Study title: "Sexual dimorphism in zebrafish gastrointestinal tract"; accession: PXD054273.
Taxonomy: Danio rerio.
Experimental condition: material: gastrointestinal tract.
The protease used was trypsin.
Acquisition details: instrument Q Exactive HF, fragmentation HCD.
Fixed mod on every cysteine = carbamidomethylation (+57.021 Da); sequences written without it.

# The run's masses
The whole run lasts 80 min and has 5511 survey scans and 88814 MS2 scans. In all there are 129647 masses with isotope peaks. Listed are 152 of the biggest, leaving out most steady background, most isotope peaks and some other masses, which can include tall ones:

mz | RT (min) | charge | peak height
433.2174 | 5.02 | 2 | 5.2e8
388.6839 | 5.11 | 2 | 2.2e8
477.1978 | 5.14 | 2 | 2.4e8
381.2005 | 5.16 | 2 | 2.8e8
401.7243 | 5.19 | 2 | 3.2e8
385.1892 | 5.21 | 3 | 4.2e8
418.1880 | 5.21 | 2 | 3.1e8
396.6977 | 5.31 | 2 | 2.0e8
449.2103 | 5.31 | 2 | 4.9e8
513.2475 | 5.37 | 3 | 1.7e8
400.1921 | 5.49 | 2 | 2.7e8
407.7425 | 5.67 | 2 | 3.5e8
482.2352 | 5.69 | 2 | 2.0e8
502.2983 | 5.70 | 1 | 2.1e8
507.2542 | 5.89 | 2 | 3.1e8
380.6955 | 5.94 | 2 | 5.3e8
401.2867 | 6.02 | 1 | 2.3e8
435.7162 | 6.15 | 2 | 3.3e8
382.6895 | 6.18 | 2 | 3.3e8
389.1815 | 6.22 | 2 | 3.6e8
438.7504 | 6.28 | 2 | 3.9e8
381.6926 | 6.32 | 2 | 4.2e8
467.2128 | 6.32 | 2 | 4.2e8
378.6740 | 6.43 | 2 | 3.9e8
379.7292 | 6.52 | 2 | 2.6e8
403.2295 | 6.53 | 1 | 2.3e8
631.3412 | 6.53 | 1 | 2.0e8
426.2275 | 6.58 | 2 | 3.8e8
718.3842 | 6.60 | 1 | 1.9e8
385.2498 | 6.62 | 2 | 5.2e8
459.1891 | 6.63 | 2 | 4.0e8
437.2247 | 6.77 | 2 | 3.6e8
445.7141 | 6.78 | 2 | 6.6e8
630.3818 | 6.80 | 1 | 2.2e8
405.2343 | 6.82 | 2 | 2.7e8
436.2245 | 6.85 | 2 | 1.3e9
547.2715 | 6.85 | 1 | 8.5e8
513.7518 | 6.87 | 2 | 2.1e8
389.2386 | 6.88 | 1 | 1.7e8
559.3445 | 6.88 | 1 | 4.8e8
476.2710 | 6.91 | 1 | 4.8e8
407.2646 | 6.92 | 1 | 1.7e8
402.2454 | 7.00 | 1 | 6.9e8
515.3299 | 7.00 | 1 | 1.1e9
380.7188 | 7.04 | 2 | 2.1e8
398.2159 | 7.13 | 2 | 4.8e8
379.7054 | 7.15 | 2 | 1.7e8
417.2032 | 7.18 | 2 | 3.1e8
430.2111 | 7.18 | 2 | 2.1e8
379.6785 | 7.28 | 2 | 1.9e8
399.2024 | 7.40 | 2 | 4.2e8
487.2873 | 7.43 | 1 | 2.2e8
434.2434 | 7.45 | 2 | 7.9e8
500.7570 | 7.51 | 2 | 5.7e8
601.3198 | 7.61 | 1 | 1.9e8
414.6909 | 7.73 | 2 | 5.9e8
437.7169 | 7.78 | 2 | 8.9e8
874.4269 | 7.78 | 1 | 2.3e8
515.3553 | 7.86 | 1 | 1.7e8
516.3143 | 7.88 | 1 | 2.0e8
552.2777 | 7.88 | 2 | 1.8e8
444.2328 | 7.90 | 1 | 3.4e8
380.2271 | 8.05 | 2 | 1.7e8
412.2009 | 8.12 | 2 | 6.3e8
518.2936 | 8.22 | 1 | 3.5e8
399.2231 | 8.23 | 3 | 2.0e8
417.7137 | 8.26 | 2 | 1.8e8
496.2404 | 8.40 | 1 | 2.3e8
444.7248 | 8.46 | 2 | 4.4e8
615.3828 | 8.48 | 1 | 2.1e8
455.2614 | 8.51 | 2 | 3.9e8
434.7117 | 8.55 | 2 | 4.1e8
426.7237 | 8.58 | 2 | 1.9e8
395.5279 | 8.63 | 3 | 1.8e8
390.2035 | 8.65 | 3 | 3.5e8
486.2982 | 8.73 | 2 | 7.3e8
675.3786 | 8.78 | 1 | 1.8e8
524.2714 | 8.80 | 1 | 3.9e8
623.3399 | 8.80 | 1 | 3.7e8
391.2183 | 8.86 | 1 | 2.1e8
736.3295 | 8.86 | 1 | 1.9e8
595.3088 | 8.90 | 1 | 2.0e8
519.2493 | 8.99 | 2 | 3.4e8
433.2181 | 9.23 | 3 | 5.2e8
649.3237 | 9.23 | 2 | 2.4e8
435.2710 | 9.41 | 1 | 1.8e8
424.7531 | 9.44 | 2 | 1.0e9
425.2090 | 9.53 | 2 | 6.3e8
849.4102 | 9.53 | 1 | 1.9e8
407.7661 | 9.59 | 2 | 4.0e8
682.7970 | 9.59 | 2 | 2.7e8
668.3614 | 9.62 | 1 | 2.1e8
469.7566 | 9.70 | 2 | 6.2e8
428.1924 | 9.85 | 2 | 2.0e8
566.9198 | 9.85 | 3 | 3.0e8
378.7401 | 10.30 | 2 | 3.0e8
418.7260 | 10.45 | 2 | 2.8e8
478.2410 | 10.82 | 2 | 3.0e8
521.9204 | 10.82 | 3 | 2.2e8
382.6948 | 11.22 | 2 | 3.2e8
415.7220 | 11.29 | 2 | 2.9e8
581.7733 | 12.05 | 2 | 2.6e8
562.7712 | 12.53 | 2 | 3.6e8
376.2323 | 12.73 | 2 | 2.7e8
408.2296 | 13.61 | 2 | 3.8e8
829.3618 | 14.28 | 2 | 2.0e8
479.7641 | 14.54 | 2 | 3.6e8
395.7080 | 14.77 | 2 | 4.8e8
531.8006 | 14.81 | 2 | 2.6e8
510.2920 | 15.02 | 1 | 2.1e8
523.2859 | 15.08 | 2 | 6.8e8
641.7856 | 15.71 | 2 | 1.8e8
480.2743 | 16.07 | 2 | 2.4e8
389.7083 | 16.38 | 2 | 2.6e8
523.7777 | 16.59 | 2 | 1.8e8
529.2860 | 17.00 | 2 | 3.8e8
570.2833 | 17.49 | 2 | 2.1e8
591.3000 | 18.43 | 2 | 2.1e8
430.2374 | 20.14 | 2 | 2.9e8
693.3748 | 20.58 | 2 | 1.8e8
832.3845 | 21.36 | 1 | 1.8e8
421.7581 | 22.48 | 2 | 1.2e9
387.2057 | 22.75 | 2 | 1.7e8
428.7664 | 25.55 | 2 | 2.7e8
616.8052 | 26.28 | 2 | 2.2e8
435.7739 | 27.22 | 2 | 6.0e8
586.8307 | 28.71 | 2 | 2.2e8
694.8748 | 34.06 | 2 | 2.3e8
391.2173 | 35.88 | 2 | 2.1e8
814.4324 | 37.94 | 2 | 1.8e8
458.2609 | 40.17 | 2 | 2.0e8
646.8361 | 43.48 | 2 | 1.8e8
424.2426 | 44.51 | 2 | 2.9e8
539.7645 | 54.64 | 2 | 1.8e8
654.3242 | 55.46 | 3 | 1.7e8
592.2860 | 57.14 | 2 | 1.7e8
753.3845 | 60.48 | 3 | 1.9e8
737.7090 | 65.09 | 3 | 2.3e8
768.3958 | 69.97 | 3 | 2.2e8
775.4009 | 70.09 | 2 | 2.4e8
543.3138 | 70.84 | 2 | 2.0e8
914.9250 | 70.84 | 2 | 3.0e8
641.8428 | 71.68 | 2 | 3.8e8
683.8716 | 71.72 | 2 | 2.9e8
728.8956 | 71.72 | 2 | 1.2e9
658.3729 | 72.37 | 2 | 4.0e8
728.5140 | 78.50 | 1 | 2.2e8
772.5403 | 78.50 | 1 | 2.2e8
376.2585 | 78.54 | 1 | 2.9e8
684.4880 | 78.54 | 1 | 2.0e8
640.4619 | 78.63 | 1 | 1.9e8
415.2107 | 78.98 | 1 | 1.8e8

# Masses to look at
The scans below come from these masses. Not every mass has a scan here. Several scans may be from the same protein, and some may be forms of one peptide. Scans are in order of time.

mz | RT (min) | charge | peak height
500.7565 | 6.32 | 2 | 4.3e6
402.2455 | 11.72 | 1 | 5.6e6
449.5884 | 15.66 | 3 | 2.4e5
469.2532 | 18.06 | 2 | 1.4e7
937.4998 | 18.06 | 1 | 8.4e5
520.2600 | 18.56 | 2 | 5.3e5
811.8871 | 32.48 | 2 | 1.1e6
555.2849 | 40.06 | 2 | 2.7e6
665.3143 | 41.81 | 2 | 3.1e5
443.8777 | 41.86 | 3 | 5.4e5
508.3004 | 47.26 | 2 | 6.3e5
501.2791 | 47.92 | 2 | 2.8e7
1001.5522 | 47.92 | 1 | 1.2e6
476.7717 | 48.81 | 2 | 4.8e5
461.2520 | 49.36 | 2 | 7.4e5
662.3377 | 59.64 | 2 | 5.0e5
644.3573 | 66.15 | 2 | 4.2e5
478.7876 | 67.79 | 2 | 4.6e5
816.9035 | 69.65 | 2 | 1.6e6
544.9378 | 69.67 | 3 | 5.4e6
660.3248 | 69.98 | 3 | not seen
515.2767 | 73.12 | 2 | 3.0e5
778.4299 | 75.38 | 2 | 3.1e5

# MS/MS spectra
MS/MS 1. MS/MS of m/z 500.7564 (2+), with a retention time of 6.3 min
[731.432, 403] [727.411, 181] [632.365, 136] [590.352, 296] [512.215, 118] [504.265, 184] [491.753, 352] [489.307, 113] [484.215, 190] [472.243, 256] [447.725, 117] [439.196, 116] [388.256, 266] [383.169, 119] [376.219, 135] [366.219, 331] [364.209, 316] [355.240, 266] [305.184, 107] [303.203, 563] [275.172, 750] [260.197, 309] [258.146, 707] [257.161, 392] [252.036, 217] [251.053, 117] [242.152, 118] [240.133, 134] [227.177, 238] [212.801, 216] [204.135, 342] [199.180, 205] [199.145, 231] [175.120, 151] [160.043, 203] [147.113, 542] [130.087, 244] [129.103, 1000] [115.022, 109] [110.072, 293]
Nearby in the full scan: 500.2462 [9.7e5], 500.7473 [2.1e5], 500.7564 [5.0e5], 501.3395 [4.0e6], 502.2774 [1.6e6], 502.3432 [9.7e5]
Proposed peptides:
#1 GSEHTIAGTK: firm
What each peak is:
110.072	imm(H)
129.103	y1-H2O
130.087	y1-NH3
147.113	y1
242.152	internal IAG
305.184	y3
364.209	y7++
376.219	y4
472.243	y9++
484.215	a5
489.307	y5
491.753	parent-H2O++
512.215	b5
590.352	y6
727.411	y7

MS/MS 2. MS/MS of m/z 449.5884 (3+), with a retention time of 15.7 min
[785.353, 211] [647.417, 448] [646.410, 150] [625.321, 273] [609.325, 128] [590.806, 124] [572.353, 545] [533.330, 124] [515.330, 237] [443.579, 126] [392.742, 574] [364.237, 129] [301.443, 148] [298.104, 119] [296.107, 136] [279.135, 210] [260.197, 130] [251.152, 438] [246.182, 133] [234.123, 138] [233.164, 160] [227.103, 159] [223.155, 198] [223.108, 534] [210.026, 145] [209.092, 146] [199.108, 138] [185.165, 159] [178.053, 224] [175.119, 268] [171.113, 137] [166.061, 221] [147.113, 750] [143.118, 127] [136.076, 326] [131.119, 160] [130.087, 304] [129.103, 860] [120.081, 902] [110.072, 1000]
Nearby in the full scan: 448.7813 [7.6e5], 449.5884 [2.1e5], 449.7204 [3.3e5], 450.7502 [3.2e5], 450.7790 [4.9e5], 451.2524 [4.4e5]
Proposed peptides: no reliable match

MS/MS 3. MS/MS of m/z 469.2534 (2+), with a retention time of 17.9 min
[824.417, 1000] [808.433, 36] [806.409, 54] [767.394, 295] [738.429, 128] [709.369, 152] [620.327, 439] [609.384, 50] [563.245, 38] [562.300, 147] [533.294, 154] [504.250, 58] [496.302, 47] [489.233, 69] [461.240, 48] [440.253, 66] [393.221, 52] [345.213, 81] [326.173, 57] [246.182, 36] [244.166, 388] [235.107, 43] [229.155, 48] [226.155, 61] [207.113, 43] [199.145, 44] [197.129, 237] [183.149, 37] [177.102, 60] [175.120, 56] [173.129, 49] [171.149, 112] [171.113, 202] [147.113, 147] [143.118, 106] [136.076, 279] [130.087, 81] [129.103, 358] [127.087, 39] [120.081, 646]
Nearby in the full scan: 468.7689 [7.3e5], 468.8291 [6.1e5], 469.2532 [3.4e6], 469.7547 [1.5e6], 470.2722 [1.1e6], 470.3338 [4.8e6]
Proposed peptides:
#1 IGFSSTTPK: firm
What each peak is:
120.081	imm(F)
129.103	y1-H2O
130.087	y1-NH3
143.118	a2
147.113	y1
171.113	b2
207.113	internal FS-CO
226.155	y2-H2O
235.107	internal FS
244.166	y2
345.213	y3
533.294	y5
620.327	y6
767.394	y7
806.409	y8-H2O
824.417	y8

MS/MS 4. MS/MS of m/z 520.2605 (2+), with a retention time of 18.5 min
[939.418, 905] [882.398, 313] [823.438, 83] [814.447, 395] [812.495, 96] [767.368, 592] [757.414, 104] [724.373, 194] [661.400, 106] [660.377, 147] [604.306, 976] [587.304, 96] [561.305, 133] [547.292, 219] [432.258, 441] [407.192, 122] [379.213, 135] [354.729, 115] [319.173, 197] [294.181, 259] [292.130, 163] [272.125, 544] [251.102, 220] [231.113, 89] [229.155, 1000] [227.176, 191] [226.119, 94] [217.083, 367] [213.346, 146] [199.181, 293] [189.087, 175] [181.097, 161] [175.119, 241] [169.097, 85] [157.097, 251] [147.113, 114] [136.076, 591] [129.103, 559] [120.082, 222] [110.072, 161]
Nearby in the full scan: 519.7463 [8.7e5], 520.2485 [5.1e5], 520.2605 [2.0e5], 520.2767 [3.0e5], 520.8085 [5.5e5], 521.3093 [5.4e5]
Proposed peptides:
#1 SEVYGPIM(ox)K: good
What each peak is:
129.103	y1-H2O
136.076	imm(Y)
147.113	y1
189.087	a2
217.083	b2
561.305	y5
660.377	y6-CH4SO
724.373	y6
823.438	y7
Further peaks fit a co-eluting peptide: VGDYGDISGR/2 at m/z 519.75, with b2 157.097, y1 175.119, b3 272.125, y3 319.173, y4 432.258, y6 604.306, y7 767.368, y8 882.398, y9 939.418

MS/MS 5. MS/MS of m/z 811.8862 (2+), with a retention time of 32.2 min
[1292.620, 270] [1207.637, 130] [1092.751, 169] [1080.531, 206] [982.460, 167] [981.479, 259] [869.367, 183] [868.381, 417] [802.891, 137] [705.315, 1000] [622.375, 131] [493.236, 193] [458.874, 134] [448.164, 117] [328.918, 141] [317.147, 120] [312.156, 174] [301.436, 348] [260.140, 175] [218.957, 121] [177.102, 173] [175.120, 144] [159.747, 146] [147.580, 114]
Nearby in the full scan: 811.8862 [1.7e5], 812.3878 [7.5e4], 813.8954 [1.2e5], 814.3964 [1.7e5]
Proposed peptides:
#1 VGSSPDVLYPN(deam)SGSSR: good
What each peak is:
175.120	y1
312.156	internal PDV
493.236	y5
705.315	y7
802.891	parent-H2O++
868.381	y8
981.479	y9
1080.531	y10
1292.620	y12

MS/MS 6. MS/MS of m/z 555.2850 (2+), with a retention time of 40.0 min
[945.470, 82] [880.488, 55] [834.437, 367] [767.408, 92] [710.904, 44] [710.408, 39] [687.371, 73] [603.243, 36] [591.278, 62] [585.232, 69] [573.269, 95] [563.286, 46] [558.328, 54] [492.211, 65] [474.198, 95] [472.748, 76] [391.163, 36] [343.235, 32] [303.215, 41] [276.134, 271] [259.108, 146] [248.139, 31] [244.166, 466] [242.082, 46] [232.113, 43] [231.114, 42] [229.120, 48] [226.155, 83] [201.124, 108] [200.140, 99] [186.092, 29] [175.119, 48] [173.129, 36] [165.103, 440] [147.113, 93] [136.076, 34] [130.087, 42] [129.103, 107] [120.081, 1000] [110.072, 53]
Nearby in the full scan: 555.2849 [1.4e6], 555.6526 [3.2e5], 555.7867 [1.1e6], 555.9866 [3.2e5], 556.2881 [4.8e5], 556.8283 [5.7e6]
Proposed peptides:
#1 FQFENTVPK: firm
What each peak is:
120.081	imm(F)
129.103	y1-H2O
130.087	y1-NH3
147.113	y1
173.129	internal TV-CO
201.124	internal TV
226.155	y2-H2O
244.166	y2
248.139	a2
259.108	b2-NH3
276.134	b2
343.235	y3
391.163	internal FEN
472.748	y8-H2O++
492.211	internal FENT
558.328	y5
687.371	y6
834.437	y7
945.470	y8-NH3

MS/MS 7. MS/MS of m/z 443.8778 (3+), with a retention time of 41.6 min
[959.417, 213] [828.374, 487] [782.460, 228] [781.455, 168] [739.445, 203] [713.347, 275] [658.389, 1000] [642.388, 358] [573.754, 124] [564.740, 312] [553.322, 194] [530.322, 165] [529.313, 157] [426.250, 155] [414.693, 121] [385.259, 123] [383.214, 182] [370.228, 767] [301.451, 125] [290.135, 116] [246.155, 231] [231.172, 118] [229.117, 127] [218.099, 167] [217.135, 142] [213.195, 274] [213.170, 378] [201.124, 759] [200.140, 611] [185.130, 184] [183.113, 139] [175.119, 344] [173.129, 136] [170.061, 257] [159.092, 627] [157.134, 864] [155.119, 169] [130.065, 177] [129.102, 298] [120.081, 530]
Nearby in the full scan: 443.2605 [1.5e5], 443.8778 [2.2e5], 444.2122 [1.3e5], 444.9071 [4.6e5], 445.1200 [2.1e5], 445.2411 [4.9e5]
Proposed peptides:
#1 AIWMDCGIHAR: firm
What each peak is:
157.134	a2
159.092	imm(W)
175.119	y1
185.130	b2
246.155	y2
383.214	y3
414.693	y7++
553.322	y5
564.740	y9-NH3++
713.347	y6
828.374	y7
959.417	y8

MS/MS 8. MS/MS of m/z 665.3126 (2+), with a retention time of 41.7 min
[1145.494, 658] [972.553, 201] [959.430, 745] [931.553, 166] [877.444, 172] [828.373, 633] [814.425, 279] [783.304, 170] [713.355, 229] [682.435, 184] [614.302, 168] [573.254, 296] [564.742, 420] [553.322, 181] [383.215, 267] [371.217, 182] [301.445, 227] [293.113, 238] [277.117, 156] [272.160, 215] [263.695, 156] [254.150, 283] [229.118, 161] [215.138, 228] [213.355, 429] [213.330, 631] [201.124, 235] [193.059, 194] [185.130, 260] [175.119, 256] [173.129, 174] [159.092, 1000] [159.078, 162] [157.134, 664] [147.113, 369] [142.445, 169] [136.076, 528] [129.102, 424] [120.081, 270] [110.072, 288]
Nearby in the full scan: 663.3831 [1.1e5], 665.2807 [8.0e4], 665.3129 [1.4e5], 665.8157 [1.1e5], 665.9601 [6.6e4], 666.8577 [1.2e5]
The same neutral mass as scan 7, in a different charge state and at about the same time. Shared peaks include scan 7's b2, y1, y3, y5, y6, y7 and y8.
Proposed peptides:
#1 AIWMDCGIHAR: firm
What each peak is:
110.072	imm(H)
157.134	a2
159.092	imm(W)
175.119	y1
185.130	b2
383.215	y3
553.322	y5
564.742	y9-NH3++
573.254	y9++
713.355	y6
828.373	y7
959.430	y8
1145.494	y9

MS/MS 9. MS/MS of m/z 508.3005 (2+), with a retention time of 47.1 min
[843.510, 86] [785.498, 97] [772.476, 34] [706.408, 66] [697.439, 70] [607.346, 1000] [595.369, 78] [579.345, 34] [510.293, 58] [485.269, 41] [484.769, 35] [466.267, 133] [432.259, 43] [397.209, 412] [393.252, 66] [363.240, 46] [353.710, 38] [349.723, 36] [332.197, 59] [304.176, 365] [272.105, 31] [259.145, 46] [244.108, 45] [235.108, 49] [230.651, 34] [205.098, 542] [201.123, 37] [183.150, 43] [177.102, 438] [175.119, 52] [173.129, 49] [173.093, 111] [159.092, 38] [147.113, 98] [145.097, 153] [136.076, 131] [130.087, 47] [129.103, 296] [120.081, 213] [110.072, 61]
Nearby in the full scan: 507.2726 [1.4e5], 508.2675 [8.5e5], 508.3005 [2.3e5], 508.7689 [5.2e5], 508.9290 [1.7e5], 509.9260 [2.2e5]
Proposed peptides:
#1 TAANIIWVK: good
What each peak is:
129.103	y1-H2O
130.087	y1-NH3
145.097	a2
147.113	y1
159.092	imm(W)
173.093	b2
432.259	y3
772.476	y6
843.510	y7

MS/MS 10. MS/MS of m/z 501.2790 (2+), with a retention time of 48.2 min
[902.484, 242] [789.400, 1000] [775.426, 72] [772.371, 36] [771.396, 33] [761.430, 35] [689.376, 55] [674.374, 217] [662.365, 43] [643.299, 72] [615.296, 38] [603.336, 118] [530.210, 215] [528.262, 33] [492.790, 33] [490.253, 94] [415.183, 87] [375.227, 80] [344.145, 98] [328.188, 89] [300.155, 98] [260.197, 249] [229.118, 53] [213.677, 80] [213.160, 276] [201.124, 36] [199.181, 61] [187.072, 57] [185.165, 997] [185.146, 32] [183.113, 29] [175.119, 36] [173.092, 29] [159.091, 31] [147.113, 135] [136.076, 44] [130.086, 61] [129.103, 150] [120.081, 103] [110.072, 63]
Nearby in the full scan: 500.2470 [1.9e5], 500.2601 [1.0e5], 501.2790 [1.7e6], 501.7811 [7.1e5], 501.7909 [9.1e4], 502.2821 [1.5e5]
Proposed peptides:
#1 VLDALDDIK: firm
What each peak is:
129.103	y1-H2O
130.086	y1-NH3
147.113	y1
185.165	a2
187.072	internal DA
201.124	internal LD-CO
213.160	b2
229.118	internal LD
260.197	y2
300.155	internal LDA
328.188	b3
344.145	internal LDD
375.227	y3
415.183	internal DALD
490.253	y4
603.336	y5
674.374	y6
771.396	y7-H2O
772.371	y7-NH3
789.400	y7
902.484	y8

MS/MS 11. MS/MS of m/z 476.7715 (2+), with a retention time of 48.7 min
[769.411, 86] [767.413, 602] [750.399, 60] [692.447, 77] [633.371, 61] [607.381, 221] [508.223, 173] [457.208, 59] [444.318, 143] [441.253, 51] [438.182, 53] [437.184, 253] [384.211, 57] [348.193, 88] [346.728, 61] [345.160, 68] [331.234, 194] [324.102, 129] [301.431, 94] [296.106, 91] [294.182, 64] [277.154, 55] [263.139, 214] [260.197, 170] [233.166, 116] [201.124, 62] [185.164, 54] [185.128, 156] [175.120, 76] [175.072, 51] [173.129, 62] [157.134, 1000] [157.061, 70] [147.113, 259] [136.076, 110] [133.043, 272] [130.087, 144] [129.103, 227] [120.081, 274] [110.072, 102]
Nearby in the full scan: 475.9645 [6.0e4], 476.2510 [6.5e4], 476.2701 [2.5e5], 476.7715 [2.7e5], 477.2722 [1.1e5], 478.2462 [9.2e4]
Proposed peptides:
#1 ALCYLALK selected as M+1: firm
What each peak is:
129.103	y1-H2O
130.087	y1-NH3
133.043	imm(C(cam))
136.076	imm(Y)
147.113	y1
157.134	a2
185.128	b2
260.197	y2
277.154	internal YL
296.106	internal CY-CO
324.102	internal CY
331.234	y3
345.160	b3
348.193	internal YLA
384.211	y6++
437.184	internal LCY
444.318	y4
508.223	b4
607.381	y5
767.413	y6

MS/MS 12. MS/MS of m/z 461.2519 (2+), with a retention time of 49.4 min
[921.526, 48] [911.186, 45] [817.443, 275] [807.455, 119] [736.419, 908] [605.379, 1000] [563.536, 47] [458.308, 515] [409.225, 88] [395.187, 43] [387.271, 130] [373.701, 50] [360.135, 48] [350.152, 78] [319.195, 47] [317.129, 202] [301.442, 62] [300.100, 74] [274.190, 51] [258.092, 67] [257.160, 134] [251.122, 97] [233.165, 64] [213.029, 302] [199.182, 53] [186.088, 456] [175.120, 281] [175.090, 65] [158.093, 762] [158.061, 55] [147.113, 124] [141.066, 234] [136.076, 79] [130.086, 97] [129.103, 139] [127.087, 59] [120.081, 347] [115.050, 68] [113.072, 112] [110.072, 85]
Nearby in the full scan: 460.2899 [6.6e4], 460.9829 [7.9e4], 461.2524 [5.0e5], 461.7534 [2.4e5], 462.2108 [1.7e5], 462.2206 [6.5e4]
Proposed peptides:
#1 NAMFAIVR: firm
What each peak is:
120.081	imm(F)
158.093	a2
175.120	y1
186.088	b2
257.160	y2-NH3
274.190	y2
300.100	b3-NH3
317.129	b3
350.152	internal AMF
387.271	y3
458.308	y4
605.379	y5
736.419	y6
807.455	y7

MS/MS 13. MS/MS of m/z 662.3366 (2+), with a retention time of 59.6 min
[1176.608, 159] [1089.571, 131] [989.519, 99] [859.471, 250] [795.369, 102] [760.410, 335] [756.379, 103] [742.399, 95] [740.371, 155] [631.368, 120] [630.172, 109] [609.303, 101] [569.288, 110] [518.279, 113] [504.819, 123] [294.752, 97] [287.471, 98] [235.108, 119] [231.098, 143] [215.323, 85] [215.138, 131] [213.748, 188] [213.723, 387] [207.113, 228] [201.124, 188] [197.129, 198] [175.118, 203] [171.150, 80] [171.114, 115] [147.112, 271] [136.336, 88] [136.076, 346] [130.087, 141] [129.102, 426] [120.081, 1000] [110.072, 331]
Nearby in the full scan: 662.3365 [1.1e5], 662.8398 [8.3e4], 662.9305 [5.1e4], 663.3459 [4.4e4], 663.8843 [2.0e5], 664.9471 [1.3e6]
Proposed peptides:
#1 FSTEVELEELK: firm
What each peak is:
120.081	imm(F)
129.102	y1-H2O
130.087	y1-NH3
147.112	y1
207.113	a2
231.098	internal TE
235.108	b2
518.279	y4
631.368	y5
742.399	y6-H2O
760.410	y6
859.471	y7
1089.571	y9
1176.608	y10

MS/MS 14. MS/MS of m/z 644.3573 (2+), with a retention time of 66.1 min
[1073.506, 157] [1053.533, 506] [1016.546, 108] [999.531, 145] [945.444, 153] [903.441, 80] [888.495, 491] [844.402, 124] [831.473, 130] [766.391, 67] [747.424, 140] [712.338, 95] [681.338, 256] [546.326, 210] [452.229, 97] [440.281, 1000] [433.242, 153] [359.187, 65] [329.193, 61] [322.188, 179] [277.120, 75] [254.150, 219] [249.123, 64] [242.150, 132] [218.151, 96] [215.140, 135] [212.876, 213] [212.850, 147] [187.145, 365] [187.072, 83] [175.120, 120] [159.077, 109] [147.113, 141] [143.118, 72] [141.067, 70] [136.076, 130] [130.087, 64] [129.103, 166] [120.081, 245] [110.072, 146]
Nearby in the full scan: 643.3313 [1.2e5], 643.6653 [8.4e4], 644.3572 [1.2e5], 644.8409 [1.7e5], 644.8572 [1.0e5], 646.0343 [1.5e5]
Proposed peptides:
#1 GTLQGWVLSQAK: firm
What each peak is:
129.103	y1-H2O
130.087	y1-NH3
141.067	b2-H2O
147.113	y1
159.077	b2
218.151	y2
254.150	b3-H2O
433.242	y4
546.326	y5
831.473	y7
888.495	y8
999.531	y9-NH3
1016.546	y9
1053.533	b10-NH3

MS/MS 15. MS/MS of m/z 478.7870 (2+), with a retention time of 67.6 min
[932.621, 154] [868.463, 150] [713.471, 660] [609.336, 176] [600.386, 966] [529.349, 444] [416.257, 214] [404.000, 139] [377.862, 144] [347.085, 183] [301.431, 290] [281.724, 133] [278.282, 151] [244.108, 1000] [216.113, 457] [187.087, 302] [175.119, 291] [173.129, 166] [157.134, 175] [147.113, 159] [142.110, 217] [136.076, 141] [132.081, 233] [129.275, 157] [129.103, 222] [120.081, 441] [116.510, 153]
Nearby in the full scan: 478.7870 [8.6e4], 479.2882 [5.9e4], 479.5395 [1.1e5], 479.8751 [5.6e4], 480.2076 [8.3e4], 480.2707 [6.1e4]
Proposed peptides:
#1 GWIALIQR: firm
What each peak is:
175.119	y1
216.113	a2
244.108	b2
416.257	y3
529.349	y4
600.386	y5
713.471	y6

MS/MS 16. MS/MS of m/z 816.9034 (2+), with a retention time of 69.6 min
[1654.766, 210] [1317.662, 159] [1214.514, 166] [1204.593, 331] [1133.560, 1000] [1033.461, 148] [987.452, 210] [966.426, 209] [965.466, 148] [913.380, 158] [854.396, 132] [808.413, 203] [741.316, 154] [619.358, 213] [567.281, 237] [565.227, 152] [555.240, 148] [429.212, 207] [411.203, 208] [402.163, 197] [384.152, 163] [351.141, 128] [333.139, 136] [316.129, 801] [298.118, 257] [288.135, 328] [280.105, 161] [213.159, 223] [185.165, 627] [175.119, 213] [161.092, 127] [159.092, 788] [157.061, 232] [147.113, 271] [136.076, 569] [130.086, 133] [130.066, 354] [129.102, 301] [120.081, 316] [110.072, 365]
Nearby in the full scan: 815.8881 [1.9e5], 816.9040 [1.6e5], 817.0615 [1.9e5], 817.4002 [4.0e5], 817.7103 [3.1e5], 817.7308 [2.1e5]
Proposed peptides:
#1 EWIAPAFCQHFVK: good
What each peak is:
110.072	imm(H)
120.081	imm(F)
129.102	y1-H2O
130.086	y1-NH3
147.113	y1
159.092	imm(W)
288.135	a2
298.118	b2-H2O
316.129	b2
411.203	b3-H2O
429.212	b3
567.281	y9++
741.316	internal PAFCQH
965.466	y7
1133.560	y9
1204.593	y10
1317.662	y11

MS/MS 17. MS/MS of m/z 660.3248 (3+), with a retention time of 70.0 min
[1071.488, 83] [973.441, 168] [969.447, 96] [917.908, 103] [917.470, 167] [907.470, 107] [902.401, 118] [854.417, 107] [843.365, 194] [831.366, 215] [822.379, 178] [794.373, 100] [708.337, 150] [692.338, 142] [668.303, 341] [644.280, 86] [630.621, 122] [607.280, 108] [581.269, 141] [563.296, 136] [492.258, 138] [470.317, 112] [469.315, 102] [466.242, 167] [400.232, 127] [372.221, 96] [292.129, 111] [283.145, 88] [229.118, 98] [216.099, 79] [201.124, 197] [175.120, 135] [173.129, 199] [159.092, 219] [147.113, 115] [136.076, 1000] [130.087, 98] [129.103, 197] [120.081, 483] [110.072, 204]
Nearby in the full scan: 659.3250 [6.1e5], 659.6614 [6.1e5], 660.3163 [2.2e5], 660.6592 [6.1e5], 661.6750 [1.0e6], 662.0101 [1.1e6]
Proposed peptides:
#1 TNEQIHALVAAYSDAYGR: firm
What each peak is:
110.072	imm(H)
136.076	imm(Y)
175.120	y1
216.099	b2
292.129	internal AYG
466.242	y4
581.269	y5
668.303	y6
794.373	b7
831.366	y7
902.401	y8
907.470	b8
973.441	y9

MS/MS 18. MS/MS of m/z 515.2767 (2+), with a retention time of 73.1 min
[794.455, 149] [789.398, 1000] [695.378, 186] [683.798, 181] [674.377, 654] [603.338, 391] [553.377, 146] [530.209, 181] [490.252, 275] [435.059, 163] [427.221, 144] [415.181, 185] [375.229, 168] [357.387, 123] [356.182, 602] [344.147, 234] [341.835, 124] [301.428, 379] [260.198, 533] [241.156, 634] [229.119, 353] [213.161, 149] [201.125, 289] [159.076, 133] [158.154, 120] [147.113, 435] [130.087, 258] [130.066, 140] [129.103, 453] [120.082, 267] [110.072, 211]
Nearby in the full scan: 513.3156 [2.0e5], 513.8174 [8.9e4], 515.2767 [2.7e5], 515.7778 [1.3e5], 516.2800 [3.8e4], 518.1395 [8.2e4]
Compared with scan 10, this peptide measures about 28.00 Da heavier. Recurring here: scan 10's y1, y2, y3, y4, y5, y6 and y7. Moved by the same mass: that scan's b2 to 241.156, b3 to 356.182.
Proposed peptides:
#1 (fo)-VLDALDDIK: good
What each peak is:
129.103	y1-H2O
130.087	y1-NH3
147.113	y1
201.125	internal LD-CO
213.161	a2
229.119	internal LD
241.156	b2
260.198	y2
344.147	internal LDD
356.182	b3
375.229	y3
415.181	internal DALD
427.221	b4
490.252	y4
603.338	y5
674.377	y6
789.398	y7

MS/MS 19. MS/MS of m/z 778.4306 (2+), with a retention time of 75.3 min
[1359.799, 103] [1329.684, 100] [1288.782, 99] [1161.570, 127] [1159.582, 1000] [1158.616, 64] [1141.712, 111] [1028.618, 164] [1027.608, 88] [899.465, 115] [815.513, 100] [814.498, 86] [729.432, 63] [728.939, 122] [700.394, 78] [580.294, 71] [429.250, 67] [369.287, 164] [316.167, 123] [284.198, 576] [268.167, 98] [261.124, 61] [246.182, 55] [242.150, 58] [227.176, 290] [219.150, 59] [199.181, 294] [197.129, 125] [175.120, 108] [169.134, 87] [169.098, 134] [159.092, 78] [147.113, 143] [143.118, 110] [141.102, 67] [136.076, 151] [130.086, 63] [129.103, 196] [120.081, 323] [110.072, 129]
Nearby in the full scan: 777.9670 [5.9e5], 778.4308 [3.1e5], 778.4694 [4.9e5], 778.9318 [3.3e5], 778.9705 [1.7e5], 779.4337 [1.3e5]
Proposed peptides:
#1 LIGIPYSFTFELR: good
What each peak is:
120.081	imm(F)
136.076	imm(Y)
175.120	y1
199.181	a2
227.176	b2
261.124	internal PY
268.167	internal GIP
284.198	b3
580.294	y9++
899.465	y7
1159.582	y9
1329.684	y11

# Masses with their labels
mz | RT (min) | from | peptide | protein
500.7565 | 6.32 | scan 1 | GSEHTIAGTK | cahz
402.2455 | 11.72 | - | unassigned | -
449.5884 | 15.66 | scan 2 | unassigned | -
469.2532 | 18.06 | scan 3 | IGFSSTTPK | cpo
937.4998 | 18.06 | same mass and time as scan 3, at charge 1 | IGFSSTTPK | cpo
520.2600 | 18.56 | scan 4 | SEVYGPIM(ox)K | anpeplb
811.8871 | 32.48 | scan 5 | VGSSPDVLYPN(deam)SGSSR | cpo
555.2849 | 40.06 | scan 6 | FQFENTVPK | anpeplb
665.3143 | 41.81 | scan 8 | AIWMDCGIHAR | cpo
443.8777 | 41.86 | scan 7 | AIWMDCGIHAR | cpo
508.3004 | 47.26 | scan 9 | TAANIIWVK | anpeplb
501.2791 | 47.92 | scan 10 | VLDALDDIK | cahz
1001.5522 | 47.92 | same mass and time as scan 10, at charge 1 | VLDALDDIK | cahz
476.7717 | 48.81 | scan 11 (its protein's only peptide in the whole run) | ALCYLALK selected as M+1 | tomm34 (rests on one peptide)
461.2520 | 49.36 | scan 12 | NAMFAIVR | anxa6
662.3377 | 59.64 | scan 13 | FSTEVELEELK | anpeplb
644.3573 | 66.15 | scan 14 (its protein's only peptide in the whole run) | GTLQGWVLSQAK | canx (rests on one peptide)
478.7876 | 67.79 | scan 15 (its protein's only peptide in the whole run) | GWIALIQR | rnf128a (rests on one peptide)
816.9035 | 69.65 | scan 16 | EWIAPAFCQHFVK | cpo
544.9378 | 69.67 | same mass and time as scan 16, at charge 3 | EWIAPAFCQHFVK | cpo
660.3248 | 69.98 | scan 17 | TNEQIHALVAAYSDAYGR | anxa6
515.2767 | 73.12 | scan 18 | (fo)-VLDALDDIK | cahz
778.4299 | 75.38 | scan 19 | LIGIPYSFTFELR | cpo

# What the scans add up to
- Scans 1, 10 and 18: 2 peptides of Carbonic anhydrase (cahz, Q92051). These scans cover residues 104-113 and 159-167 of its 260 residues.
- Scans 3, 5, 7, 8, 16 and 19: 5 peptides of Carboxypeptidase O (cpo, B8JLQ9). These scans cover residues 75-83, 85-108, 268-283 and 288-300 of its 363 residues.
- Scans 4, 6, 9 and 13: 4 peptides of Alanyl (Membrane) aminopeptidase-like b isoform X1 (anpeplb, A0AC58HTJ3). These scans cover residues 499-507, 694-702, 889-899 and 924-932 of its 946 residues.
- Scans 12 and 17: 2 peptides of Annexin (anxa6, A8KBY8). These scans cover residues 118-135 and 577-584 of its 667 residues.